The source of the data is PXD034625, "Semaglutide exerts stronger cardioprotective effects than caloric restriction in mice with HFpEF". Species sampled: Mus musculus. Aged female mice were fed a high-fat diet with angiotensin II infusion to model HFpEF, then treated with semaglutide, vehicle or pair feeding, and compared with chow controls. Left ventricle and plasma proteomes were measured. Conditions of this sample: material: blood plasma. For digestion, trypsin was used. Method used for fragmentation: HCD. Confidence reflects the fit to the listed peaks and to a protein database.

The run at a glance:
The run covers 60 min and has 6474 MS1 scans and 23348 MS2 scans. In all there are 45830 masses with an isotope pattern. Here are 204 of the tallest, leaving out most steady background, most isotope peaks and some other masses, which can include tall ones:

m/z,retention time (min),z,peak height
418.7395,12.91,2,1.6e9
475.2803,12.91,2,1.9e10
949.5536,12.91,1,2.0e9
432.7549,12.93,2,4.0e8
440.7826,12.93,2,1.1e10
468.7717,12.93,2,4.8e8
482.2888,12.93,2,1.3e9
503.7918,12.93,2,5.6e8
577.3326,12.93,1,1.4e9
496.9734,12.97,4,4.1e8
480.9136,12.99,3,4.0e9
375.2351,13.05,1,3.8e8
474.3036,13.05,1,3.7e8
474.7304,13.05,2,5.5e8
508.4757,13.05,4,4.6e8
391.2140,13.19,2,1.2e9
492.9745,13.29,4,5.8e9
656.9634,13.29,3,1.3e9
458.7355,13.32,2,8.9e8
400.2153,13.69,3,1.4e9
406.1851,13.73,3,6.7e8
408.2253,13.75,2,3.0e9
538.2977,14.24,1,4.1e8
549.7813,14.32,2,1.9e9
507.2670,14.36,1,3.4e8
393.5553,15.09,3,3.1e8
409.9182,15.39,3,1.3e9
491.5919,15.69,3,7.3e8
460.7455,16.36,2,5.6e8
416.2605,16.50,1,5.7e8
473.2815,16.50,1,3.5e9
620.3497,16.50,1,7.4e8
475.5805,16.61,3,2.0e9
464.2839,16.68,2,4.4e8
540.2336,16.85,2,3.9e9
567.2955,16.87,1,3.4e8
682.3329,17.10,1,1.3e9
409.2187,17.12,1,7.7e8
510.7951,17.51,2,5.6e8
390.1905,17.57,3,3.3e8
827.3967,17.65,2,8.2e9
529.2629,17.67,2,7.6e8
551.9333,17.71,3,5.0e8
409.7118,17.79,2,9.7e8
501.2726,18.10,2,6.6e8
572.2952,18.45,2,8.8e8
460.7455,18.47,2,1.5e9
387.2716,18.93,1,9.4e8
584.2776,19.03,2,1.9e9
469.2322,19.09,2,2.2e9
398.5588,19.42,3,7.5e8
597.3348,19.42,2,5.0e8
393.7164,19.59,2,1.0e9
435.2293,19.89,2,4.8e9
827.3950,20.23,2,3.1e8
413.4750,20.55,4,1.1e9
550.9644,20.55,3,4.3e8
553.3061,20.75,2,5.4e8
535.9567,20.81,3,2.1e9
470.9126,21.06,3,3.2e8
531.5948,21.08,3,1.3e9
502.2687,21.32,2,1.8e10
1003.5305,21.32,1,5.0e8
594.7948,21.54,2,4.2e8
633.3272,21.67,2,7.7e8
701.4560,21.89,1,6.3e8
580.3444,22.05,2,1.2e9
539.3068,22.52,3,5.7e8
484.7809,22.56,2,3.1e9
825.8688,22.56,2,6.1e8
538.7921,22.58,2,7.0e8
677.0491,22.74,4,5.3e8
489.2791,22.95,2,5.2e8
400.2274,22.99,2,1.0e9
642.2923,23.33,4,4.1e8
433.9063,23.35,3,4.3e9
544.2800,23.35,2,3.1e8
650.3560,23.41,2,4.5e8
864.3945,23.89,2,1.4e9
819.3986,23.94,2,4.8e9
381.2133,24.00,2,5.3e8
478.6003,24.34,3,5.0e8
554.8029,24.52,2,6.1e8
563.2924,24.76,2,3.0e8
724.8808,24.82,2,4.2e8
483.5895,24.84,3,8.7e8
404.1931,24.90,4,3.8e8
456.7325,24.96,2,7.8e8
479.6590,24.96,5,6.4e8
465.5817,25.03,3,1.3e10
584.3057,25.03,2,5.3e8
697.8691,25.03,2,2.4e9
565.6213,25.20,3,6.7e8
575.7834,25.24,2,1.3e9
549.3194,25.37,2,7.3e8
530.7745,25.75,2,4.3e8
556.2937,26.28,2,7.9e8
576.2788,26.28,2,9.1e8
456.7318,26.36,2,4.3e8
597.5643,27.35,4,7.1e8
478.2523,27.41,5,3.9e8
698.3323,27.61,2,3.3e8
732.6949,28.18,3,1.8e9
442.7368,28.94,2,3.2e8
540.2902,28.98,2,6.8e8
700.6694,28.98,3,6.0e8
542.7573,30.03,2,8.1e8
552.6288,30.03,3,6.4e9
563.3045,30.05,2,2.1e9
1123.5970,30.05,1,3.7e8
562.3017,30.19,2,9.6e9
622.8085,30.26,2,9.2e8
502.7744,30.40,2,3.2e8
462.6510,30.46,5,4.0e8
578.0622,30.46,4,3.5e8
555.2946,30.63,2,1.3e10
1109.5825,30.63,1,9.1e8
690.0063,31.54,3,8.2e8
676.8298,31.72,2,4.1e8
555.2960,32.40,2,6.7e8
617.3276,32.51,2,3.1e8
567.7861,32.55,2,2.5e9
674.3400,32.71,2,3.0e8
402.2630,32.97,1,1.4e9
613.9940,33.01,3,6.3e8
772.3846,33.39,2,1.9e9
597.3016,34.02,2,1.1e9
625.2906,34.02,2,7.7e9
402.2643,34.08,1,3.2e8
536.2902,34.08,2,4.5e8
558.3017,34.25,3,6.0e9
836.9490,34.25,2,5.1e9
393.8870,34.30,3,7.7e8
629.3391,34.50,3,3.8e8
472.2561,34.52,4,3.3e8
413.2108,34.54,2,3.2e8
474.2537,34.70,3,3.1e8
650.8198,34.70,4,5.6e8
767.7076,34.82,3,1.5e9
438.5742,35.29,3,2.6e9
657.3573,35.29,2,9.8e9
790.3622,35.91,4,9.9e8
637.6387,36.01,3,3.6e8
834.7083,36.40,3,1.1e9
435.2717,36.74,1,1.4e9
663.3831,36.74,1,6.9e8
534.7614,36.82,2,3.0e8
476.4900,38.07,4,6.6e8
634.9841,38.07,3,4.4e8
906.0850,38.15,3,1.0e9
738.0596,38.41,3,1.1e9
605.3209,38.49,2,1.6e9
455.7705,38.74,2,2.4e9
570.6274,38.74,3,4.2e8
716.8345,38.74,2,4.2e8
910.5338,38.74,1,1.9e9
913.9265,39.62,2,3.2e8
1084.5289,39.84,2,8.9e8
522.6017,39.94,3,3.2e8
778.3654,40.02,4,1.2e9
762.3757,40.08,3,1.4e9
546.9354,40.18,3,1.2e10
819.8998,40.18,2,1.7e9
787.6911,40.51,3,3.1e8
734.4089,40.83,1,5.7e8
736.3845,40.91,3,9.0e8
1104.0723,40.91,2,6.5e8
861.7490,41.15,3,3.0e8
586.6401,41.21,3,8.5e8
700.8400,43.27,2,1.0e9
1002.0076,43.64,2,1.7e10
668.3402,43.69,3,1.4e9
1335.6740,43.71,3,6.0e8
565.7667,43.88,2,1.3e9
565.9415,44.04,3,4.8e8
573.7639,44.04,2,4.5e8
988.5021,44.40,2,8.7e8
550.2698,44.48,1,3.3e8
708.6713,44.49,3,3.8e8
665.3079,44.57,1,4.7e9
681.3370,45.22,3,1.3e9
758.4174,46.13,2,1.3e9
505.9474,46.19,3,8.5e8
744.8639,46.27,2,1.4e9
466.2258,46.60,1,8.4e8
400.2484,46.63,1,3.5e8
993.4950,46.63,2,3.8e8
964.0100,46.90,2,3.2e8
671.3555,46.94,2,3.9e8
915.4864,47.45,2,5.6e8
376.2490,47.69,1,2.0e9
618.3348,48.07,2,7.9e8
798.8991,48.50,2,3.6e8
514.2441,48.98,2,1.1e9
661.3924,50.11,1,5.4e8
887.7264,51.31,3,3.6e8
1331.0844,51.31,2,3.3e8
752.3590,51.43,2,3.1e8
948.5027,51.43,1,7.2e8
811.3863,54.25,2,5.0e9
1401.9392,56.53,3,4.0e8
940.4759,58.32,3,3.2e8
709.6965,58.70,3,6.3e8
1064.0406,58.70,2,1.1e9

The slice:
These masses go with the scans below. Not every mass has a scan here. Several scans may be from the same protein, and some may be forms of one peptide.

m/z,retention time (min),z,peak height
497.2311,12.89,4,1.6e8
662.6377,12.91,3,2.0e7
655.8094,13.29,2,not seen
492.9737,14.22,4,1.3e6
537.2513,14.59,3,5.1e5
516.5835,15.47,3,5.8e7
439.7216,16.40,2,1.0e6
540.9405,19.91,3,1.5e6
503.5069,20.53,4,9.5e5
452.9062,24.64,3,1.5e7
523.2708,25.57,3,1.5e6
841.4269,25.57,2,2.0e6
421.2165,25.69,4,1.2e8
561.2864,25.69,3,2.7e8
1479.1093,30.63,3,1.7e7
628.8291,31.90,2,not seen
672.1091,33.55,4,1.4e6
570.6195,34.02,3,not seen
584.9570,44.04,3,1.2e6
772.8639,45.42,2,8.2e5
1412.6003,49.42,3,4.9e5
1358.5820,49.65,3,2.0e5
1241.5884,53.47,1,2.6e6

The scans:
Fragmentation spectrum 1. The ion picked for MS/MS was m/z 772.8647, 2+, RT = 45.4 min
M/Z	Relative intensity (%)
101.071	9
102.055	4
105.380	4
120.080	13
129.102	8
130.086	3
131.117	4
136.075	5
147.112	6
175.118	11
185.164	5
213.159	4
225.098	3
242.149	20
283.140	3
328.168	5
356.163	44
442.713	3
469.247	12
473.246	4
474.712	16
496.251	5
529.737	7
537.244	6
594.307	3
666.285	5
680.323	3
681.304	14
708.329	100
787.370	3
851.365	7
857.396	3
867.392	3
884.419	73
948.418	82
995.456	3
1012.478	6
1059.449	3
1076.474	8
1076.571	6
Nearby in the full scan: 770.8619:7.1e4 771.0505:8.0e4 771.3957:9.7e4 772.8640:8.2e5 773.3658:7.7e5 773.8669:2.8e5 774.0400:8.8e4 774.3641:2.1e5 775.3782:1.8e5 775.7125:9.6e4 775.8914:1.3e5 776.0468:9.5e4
Fragment assignments: 175.118: y1+ +R, 537.244: y5+, 666.285: y6+ +E, 851.365: y8+ +GQ, 948.418: y9+ +P, 474.712: y9++, 1076.474: y10+ +Q, 356.163: b3+ +C[+39.9949]IV, 469.247: b4+ +L, 473.246: y5-CH4SO+, 787.370: y8-CH4SO+, 884.419: y9-CH4SO+, 442.713: y9-CH4SO++, 1012.478: y10-CH4SO+, 1059.449: y10-NH3+, 529.737: y10-H2O++, 328.168: a3+, 283.140: QPG internal, 101.071: Imm-Q, 102.055: Imm-E
Best candidate: C[+39.9949]IVLQPGQESGM[+15.9949]AR (leaning, 70%)
Protein: Isoform 3 of Interferon alpha/beta receptor 2 (Ifnar2, O35664-3), if the peptide is right

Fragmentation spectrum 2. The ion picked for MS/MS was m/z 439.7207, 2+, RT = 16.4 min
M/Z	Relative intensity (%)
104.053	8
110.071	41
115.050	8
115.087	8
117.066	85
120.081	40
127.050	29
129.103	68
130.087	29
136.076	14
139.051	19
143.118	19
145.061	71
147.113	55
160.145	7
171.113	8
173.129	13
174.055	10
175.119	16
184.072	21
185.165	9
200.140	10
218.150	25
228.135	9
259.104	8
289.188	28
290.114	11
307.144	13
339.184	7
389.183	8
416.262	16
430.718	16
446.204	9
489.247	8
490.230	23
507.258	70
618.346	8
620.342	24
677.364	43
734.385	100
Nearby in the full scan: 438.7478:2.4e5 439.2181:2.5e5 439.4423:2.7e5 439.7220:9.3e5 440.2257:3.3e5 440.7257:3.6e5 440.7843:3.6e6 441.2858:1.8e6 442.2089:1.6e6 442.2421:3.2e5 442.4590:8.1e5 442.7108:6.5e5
Fragment assignments: 147.113: y1+ +K, 218.150: y2+ +A, 289.188: y3+ +A, 507.258: y4+ +W[+31.9898], 620.342: y5+ +I, 677.364: y6+ +G, 339.184: y6++, 734.385: y7+ +G, 145.061: b2+ +GS, 259.104: b4+ +GG, 129.103: y1-H2O+, 130.087: y1-NH3+, 200.140: y2-H2O+, 489.247: y4-H2O+, 490.230: y4-NH3+, 127.050: b2-H2O+, 184.072: b3-H2O+, 117.066: a2+, 430.718: precursor-H2O++, 115.050: GG internal, 143.118: GI-CO internal, 171.113: GI internal, 228.135: GGI internal, 290.114: W[+31.9898]A internal, 389.183: GIW[+31.9898] internal, 446.204: GGIW[+31.9898] internal
Best candidate: GSGGIW[+31.9898]AAK (fairly confident, 90%)
Protein: Serum amyloid A-4 protein (Saa4, P31532)

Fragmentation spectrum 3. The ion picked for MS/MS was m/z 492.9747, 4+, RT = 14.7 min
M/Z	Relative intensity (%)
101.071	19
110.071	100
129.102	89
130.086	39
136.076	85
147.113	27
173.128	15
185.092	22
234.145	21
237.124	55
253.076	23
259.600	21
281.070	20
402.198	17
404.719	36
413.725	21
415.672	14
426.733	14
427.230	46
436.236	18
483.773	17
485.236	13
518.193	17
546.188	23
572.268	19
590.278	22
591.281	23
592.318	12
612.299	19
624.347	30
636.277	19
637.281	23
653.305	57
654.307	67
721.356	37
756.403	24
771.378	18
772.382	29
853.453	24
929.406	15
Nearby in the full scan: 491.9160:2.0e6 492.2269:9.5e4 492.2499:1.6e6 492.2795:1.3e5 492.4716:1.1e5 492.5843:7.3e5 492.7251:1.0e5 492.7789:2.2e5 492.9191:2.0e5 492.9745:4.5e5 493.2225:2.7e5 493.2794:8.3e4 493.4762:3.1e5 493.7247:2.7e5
Fragment assignments: 147.113: y1+ +K, 234.145: y2+ +S, 612.299: y6+, 281.070: b2+ +C[+39.9949]H, 546.188: b5+ +AGH, 415.672: b8++ +LNG, 929.406: b9+ +V, 129.102: y1-H2O+, 130.086: y1-NH3+, 590.278: y11-NH3++, 253.076: a2+, 518.193: a5+, 101.071: Imm-Q, 110.071: Imm-H, 136.076: Imm-Y
Best candidate: C[+39.9949]HAGHLNGVYHQGGTYSK (tentative, 40%)
Protein: Fibrinogen gamma chain (Fgg, Q8VCM7), if the peptide is right

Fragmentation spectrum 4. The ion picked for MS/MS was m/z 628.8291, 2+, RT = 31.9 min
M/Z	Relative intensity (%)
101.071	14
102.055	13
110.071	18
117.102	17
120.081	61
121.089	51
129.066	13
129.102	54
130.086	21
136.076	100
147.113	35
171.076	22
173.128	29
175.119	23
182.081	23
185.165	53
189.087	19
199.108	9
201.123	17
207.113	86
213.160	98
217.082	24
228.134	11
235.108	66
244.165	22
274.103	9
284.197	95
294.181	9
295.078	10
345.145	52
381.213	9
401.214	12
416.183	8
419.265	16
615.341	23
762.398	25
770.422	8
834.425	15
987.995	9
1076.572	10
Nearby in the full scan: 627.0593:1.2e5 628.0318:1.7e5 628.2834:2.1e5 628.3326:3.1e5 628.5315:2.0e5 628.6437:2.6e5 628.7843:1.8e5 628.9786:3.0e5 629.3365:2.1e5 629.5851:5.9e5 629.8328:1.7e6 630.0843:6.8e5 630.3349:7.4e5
Fragment assignments: none
Best candidate: unassigned

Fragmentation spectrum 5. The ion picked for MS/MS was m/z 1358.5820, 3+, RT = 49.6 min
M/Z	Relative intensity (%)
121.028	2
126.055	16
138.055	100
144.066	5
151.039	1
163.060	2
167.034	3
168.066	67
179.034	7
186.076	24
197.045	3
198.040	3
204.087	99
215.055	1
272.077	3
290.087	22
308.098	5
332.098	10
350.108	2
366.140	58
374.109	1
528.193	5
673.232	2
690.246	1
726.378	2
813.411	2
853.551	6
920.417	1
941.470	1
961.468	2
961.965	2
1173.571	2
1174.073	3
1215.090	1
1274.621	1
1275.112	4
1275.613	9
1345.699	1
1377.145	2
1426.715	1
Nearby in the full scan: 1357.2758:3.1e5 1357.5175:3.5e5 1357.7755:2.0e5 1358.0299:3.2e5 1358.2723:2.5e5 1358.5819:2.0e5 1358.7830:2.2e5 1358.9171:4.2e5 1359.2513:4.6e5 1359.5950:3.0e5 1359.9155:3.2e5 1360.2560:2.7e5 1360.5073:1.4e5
Fragment assignments: none
Best candidate: unassigned

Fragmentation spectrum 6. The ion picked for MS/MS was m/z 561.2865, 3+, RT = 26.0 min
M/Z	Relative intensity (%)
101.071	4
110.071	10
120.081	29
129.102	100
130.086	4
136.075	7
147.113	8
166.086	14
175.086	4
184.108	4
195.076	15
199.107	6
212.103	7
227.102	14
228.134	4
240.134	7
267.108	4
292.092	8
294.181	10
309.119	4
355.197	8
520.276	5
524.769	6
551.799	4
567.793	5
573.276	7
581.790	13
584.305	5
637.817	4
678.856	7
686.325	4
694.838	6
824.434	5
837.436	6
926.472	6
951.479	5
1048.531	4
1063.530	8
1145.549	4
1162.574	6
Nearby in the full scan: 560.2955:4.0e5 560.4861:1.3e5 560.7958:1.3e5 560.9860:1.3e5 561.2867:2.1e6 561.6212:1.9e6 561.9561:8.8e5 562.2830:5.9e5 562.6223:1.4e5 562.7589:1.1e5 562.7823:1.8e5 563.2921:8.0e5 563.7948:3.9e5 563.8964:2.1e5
Fragment assignments: 166.086: y1+ +F, 294.181: y2+ +K, 520.276: y4+ +PE, 678.856: y11++, 212.103: b2+ +NP, 1162.574: b10+, 581.790: b10++, 694.838: b12++ +PE, 195.076: b2-NH3+, 309.119: b3-NH3+, 1145.549: b10-NH3+, 573.276: b10-NH3++, 686.325: b12-NH3++, 184.108: a2+, 355.197: PEK internal, 110.071: Imm-H, 120.081: Imm-F
Best candidate: NPNHFRPEGLPEKF (fairly confident, 90%)
Protein: Serum amyloid A-4 protein (Saa4, P31532)

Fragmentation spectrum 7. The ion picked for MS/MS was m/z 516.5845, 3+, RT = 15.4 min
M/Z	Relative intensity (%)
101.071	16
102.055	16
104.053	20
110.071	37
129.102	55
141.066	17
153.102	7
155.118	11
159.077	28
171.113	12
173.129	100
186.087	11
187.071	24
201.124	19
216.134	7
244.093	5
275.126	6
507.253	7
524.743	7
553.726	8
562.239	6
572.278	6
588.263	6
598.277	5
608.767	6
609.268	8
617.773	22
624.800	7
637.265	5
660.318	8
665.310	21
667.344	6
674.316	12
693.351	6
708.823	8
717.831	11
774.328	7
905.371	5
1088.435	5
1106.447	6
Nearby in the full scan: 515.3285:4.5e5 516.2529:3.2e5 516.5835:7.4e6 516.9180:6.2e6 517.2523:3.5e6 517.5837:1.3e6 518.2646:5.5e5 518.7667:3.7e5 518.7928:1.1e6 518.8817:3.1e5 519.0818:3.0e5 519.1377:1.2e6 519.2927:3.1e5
Fragment assignments: 216.134: y2+ +S[-18.0106]K, 598.277: y6+, 524.743: y10++, 617.773: y12++ +GE, 674.316: y13++ +I, 717.831: y14++ +S, 201.124: b2+ +LS, 129.102: y1-H2O+, 608.767: y12-H2O++, 665.310: y13-H2O++, 708.823: y14-H2O++, 667.344: b7-H2O+, 173.129: a2+, 159.077: GE-CO internal, 171.113: IG internal, 186.087: GQ internal, 187.071: GE internal, 244.093: GEG internal, 275.126: HH internal, 101.071: Imm-Q, 102.055: Imm-E, 104.053: Imm-M, 110.071: Imm-H, 609.268: y12-H2O++ isotope
Best candidate: LSIGEGQQHHMGGS[-18.0106]K (doubtful, 35%)
Protein: Fibrinogen gamma chain (Fgg, Q8VCM7), if the peptide is right

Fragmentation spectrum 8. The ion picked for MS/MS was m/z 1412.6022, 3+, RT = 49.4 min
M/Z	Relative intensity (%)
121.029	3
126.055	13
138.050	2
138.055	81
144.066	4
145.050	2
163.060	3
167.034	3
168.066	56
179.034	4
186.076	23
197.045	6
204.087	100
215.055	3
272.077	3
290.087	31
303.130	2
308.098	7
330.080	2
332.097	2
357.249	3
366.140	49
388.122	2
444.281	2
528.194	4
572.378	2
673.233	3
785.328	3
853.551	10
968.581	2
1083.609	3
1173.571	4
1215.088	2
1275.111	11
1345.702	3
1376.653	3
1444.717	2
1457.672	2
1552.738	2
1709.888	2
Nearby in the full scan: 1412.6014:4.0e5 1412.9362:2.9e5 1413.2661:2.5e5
Fragment assignments: 357.249: y3+ +PLK, 444.281: y4+ +S, 572.378: y5+ +K, 853.551: y8+ +PAI, 968.581: y9+ +D, 1083.609: y10+ +D, 1345.702: y12+ +FD, 138.055: oxonium HexNAc fragment, 144.066: oxonium HexNAc fragment, 168.066: oxonium HexNAc-2H2O, 186.076: oxonium HexNAc-H2O, 204.087: oxonium HexNAc, 290.087: oxonium NeuGc-H2O, 308.098: oxonium NeuGc, 366.140: oxonium HexHexNAc, 528.194: oxonium Hex2HexNAc, 1173.571: Y0++, 1275.111: Y1++, 1376.653: Y2++, 1457.672: Y3++
Best candidate: TN[+1888.6454]YC[+57.0215]VSLYFDDDPAIKSPLK with an M+1 precursor (fairly confident, 90%)
Protein: Isoform 3 of Interferon alpha/beta receptor 2 (Ifnar2, O35664-3) (or a close relative)

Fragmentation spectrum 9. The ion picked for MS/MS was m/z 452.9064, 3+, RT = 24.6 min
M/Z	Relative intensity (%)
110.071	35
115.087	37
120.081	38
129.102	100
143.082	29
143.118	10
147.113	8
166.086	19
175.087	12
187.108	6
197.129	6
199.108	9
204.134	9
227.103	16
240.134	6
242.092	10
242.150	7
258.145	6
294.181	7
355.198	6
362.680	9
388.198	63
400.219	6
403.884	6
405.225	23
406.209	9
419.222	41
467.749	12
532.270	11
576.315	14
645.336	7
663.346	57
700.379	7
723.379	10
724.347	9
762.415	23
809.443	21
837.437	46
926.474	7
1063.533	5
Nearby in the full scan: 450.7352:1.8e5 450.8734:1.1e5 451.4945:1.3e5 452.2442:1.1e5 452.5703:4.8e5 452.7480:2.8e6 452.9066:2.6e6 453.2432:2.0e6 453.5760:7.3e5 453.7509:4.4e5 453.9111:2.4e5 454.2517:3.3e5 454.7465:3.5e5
Relative to scan 6, the neutral mass is about 325.14 Da lighter. The peaks in common include that scan's y1+ and y2+. Moved by the same mass, divided by the ion's charge: that scan's b10+ to 837.437 (b7+ here), b10++ to 419.222 (b7++ here), b12++ to 532.270 (b9++ here).
Fragment assignments: 166.086: y1+ +F, 294.181: y2+ +K, 724.347: b6+, 362.680: b6++, 837.437: b7+ +L, 419.222: b7++, 467.749: b8++ +P, 1063.533: b9+ +E, 532.270: b9++, 809.443: a7+, 355.198: PEK internal, 110.071: Imm-H, 120.081: Imm-F
Best candidate: HFRPEGLPEKF (confident, 98%)
Protein: Serum amyloid A-4 protein (Saa4, P31532)

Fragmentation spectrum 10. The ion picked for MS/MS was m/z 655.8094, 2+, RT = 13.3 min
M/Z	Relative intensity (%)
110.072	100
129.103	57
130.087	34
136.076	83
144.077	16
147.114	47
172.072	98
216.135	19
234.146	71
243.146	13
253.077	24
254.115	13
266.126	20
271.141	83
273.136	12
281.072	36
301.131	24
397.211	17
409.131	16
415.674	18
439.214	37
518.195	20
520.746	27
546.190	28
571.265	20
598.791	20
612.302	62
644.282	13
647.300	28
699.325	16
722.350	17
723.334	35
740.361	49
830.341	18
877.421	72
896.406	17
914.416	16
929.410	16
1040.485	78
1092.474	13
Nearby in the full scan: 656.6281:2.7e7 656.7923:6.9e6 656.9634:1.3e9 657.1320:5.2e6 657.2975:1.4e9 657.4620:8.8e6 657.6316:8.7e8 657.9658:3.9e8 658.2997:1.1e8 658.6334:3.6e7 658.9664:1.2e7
Fragment assignments: 147.114: y1+ +K, 234.146: y2+ +S, 397.211: y3+ +Y, 612.302: y6+ +GGT, 740.361: y7+ +Q, 877.421: y8+ +H, 439.214: y8++, 1040.485: y9+ +Y, 520.746: y9++, 598.791: y11++ +GV, 172.072: b2+ +NG, 271.141: b3+ +V, 571.265: b5+ +YH, 699.325: b6+ +Q, 914.416: b9+ +GGT, 129.103: y1-H2O+, 130.087: y1-NH3+, 216.135: y2-H2O+, 722.350: y7-H2O+, 723.334: y7-NH3+, 254.115: b3-NH3+, 896.406: b9-H2O+, 144.077: a2+, 243.146: a3+, 647.300: precursor-NH3++, 266.126: HQ internal, 273.136: YH-CO internal, 301.131: YH internal, 110.072: Imm-H, 136.076: Imm-Y
Best candidate: NGVYHQGGTYSK (confident, 99%)
Protein: Fibrinogen gamma chain (Fgg, Q8VCM7)

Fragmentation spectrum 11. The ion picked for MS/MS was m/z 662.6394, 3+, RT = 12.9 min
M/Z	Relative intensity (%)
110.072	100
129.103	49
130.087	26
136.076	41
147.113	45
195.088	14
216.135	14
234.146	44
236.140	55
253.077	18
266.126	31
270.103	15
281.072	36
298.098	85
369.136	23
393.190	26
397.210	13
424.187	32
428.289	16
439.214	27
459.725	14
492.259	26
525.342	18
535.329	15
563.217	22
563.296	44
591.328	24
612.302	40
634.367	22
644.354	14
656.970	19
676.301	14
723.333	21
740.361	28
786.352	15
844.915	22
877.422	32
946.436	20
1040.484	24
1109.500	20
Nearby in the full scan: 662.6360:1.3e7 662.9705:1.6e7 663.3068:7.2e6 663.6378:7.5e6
Relative to scan 10, the neutral mass is about 675.29 Da heavier. Shared peaks include scan 10's y1+, y2+, y3+, y6+, y7+, y8+, y8++ and y9+. Moved by the same mass: scan 10's b3+ to 946.436 (b9+ here).
Fragment assignments: 147.113: y1+ +K, 234.146: y2+ +S, 397.210: y3+ +Y, 612.302: y6+ +GGT, 740.361: y7+ +Q, 877.422: y8+ +H, 439.214: y8++, 1040.484: y9+ +Y, 844.915: y16++, 298.098: b2+ +C[+57.0215]H, 369.136: b3+ +A, 563.217: b5+ +GH, 676.301: b6+ +L, 424.187: b8++ +NG, 946.436: b9+ +V, 1109.500: b10+ +Y, 129.103: y1-H2O+, 130.087: y1-NH3+, 216.135: y2-H2O+, 723.333: y7-NH3+, 786.352: b15-H2O++, 270.103: a2+, 656.970: precursor-NH3+++, 195.088: GH internal, 266.126: HQ internal, 110.072: Imm-H, 136.076: Imm-Y
Best candidate: C[+57.0215]HAGHLNGVYHQGGTYSK (confident, 99%)
Protein: Fibrinogen gamma chain (Fgg, Q8VCM7)

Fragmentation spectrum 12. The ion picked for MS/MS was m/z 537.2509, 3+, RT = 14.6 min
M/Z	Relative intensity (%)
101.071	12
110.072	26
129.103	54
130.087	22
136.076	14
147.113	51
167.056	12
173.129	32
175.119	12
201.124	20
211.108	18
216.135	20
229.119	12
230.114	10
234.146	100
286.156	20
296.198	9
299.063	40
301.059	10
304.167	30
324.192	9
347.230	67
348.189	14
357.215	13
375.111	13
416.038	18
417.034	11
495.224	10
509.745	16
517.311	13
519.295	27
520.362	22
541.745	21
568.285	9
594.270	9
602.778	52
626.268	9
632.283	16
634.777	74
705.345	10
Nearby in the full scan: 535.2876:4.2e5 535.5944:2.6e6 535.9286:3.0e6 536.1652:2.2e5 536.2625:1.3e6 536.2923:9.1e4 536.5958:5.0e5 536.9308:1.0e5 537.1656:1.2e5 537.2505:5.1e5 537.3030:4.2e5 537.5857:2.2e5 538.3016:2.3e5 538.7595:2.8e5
Fragment assignments: 147.113: y1+ +K, 234.146: y2+ +S, 348.189: y4+ +GG, 495.224: y5+ +M[+15.9949], 632.283: y6+ +H, 541.745: y10++, 634.777: y12++ +GE, 229.119: b2+ +[+27.9949]-LS, 129.103: y1-H2O+, 130.087: y1-NH3+, 216.135: y2-H2O+, 568.285: y6-CH4SO+, 705.345: y7-CH4SO+, 509.745: y10-CH4SO++, 602.778: y12-CH4SO++, 626.268: y12-NH3++, 211.108: b2-H2O+, 324.192: b3-H2O+, 201.124: a2+, 101.071: Imm-Q, 110.072: Imm-H
Best candidate: [+27.9949]-LSIGEGQQHHM[+15.9949]GGSK (fairly confident, 85%) or LS[+27.9949]IGEGQQHHM[+15.9949]GGSK (doubtful, 5%)
The doubt is over which residue is modified.
Protein: Fibrinogen gamma chain (Fgg, Q8VCM7)

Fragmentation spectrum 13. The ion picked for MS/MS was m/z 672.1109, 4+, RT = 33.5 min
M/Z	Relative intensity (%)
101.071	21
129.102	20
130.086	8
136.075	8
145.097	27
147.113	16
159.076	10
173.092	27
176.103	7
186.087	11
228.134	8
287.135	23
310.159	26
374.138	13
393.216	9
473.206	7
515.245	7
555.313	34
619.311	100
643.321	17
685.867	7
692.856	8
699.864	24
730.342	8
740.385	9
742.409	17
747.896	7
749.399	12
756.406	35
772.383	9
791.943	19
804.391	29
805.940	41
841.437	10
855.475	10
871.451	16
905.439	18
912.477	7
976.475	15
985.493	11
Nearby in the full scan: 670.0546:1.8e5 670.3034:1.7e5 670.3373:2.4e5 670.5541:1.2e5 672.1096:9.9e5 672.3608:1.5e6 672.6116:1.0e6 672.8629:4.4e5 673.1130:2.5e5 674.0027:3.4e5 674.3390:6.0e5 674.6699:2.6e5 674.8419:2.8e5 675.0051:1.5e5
Fragment assignments: 147.113: y1+ +K, 393.216: y3+ +M[+15.9949]V, 619.311: y5+ +PE, 310.159: y5++, 804.391: y7+ +GQ, 905.439: y8+ +T, 976.475: y9+ +A, 173.092: b2+ +TA, 287.135: b3+ +N, 515.245: b5+ +LD, 772.383: b7+ +KE, 871.451: b8+ +V, 985.493: b9+ +N, 643.321: b12++ +KGD, 699.864: b13++ +I, 756.406: b14++ +L, 805.940: b15++ +V, 855.475: b16++ +V, 129.102: y1-H2O+, 130.086: y1-NH3+, 555.313: y5-CH4SO+, 730.342: y6-NH3+, 841.437: y8-CH4SO+, 912.477: y9-CH4SO+, 749.399: y14-H2O++, 747.896: b14-NH3++, 145.097: a2+, 159.076: TG internal, 186.087: AN internal, 228.134: NL internal, 374.138: PEM[+15.9949] internal, 473.206: PEM[+15.9949]V internal, 101.071: Imm-Q
Best candidate: TANLDKEVNKGDILVVATGQPEM[+15.9949]VK (confident, 99%)
Protein: C-1-tetrahydrofolate synthase, cytoplasmic (Mthfd1, Q922D8)

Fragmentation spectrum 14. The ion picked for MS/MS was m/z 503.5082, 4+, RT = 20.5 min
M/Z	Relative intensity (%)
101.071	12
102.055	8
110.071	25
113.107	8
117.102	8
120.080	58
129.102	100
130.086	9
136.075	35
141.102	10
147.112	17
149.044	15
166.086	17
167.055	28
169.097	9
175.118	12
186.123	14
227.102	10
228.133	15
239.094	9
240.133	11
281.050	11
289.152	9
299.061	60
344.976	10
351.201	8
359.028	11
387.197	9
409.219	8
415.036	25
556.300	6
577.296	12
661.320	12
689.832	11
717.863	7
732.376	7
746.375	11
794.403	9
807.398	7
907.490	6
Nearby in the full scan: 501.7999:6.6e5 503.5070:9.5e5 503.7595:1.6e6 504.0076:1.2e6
Fragment assignments: 166.086: y1+ +F, 351.201: y2+ +K[+57.0215], 577.296: y4+ +PE, 289.152: y4++, 387.197: b4+, 661.320: b12++, 717.863: b13++ +L, 556.300: y9-H2O++, 102.055: Imm-E, 110.071: Imm-H, 120.080: Imm-F
Best candidate: SGKNPNHFRPEGLPEK[+57.0215]F (tentative, 40%)
Protein: Serum amyloid A-4 protein (Saa4, P31532), if the peptide is right

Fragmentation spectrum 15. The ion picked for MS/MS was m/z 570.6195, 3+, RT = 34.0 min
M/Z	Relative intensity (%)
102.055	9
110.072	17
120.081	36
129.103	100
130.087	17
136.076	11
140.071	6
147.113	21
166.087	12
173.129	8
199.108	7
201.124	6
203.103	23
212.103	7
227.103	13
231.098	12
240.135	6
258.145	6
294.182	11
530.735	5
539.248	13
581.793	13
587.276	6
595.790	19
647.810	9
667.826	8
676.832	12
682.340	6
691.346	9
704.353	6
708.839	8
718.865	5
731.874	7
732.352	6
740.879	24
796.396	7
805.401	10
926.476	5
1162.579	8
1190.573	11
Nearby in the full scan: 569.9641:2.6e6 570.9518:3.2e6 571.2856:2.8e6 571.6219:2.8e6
Fragment assignments: none
Best candidate: unidentified

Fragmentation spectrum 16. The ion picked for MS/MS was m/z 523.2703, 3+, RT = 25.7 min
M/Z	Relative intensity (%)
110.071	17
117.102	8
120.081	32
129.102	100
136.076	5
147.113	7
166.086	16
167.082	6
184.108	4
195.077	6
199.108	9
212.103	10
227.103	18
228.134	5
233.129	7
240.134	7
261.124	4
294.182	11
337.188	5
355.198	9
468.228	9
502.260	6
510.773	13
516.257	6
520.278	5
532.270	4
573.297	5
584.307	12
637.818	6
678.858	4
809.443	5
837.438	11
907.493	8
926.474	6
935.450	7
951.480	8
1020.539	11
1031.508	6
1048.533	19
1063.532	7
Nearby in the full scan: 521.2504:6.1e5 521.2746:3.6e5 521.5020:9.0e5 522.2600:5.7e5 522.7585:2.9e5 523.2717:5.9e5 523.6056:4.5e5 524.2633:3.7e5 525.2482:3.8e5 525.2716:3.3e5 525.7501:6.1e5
Relative to scan 6, this peptide measures about 114.05 Da lighter. Shared peaks include that scan's y1+, y2+, y4+ and y11++. Moved by the same mass, divided by the ion's charge: scan 6's b10+ to 1048.533 (b9+ here), b12++ to 637.818 (b11++ here).
Fragment assignments: 166.086: y1+ +F, 294.182: y2+ +K, 520.278: y4+ +PE, 678.858: y11++, 212.103: b2+ +PN, 935.450: b8+, 468.228: b8++, 1048.533: b9+ +L, 573.297: b10++ +P, 637.818: b11++ +E, 195.077: b2-NH3+, 1031.508: b9-NH3+, 516.257: b9-NH3++, 184.108: a2+, 1020.539: a9+, 337.188: PEK-H2O internal, 355.198: PEK internal, 110.071: Imm-H, 120.081: Imm-F
Best candidate: PNHFRPEGLPEKF (confident, 99%)
Protein: Serum amyloid A-4 protein (Saa4, P31532)

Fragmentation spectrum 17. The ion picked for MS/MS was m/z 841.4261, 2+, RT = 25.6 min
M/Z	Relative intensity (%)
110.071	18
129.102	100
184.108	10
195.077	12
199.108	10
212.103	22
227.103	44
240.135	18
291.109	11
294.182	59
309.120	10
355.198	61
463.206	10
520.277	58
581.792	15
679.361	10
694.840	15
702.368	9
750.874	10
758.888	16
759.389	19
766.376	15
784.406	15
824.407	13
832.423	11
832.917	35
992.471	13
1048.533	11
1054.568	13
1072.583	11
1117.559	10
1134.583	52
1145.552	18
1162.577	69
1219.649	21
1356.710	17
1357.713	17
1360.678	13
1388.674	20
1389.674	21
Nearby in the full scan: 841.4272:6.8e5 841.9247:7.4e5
Same neutral mass as scan 6, in a different charge state and at about the same time. Recurring here: that scan's b2+, b10+, b10++, b12++, y2+ and y4+.
Fragment assignments: 294.182: y2+ +KF, 520.277: y4+ +PE, 1072.583: y9+, 1219.649: y10+ +F, 1356.710: y11+ +H, 784.406: y13++ +PN, 212.103: b2+ +NP, 463.206: b4+ +NH, 766.376: b6+ +FR, 992.471: b8+ +PE, 1162.577: b10+ +GL, 581.792: b10++, 1388.674: b12+ +PE, 694.840: b12++, 758.888: b13++ +K, 1054.568: y9-H2O+, 195.077: b2-NH3+, 309.120: b3-NH3+, 1145.552: b10-NH3+, 184.108: a2+, 1134.583: a10+, 1360.678: a12+, 832.423: precursor-H2O++, 832.917: precursor-NH3++, 199.108: PE-CO internal, 227.103: PE internal, 355.198: PEK internal, 110.071: Imm-H, 759.389: b13++ isotope, 1357.713: y11+ isotope, 1389.674: b12+ isotope
Best candidate: NPNHFRPEGLPEKF (confident, 99%)
Protein: Serum amyloid A-4 protein (Saa4, P31532)

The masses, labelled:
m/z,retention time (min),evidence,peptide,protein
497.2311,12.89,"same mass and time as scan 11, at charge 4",C[+57.0215]HAGHLNGVYHQGGTYSK,Fgg
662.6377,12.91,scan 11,C[+57.0215]HAGHLNGVYHQGGTYSK,Fgg
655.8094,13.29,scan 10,NGVYHQGGTYSK,Fgg
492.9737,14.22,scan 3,C[+39.9949]HAGHLNGVYHQGGTYSK (only a guess),"Fgg, if the peptide is right"
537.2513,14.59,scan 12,[+27.9949]-LSIGEGQQHHM[+15.9949]GGSK (site uncertain),Fgg
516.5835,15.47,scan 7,LSIGEGQQHHMGGS[-18.0106]K (only a guess),"Fgg, if the peptide is right"
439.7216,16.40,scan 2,GSGGIW[+31.9898]AAK,Saa4
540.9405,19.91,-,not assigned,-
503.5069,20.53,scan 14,SGKNPNHFRPEGLPEK[+57.0215]F (only a guess),"Saa4, if the peptide is right"
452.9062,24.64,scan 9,HFRPEGLPEKF,Saa4
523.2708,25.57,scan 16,PNHFRPEGLPEKF,Saa4
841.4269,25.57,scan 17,NPNHFRPEGLPEKF,Saa4
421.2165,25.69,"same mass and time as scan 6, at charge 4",NPNHFRPEGLPEKF,Saa4
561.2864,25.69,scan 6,NPNHFRPEGLPEKF,Saa4
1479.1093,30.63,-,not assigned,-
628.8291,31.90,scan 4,not assigned,-
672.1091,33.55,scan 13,TANLDKEVNKGDILVVATGQPEM[+15.9949]VK,Mthfd1
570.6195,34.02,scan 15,not assigned,-
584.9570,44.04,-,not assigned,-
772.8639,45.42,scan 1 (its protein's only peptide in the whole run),C[+39.9949]IVLQPGQESGM[+15.9949]AR (uncertain),"Ifnar2, if the peptide is right (rests on one peptide)"
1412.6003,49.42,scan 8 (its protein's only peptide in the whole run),TN[+1888.6454]YC[+57.0215]VSLYFDDDPAIKSPLK with an M+1 precursor,Ifnar2 (or a close relative) (rests on one peptide)
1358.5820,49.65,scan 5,not assigned,-
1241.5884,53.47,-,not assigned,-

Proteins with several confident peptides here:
- Scans 2, 6, 9, 16 and 17: 4 peptides of Serum amyloid A-4 protein (Saa4, P31532). These scans cover residues 66-74 and 117-130 of its 130 residues. Scan 14 may belong here too.
- Scans 10, 11 and 12: 3 peptides of Fibrinogen gamma chain (Fgg, Q8VCM7). These scans cover residues 364-381 and 417-431 of its 436 residues. Scans 3 and 7 may belong here too.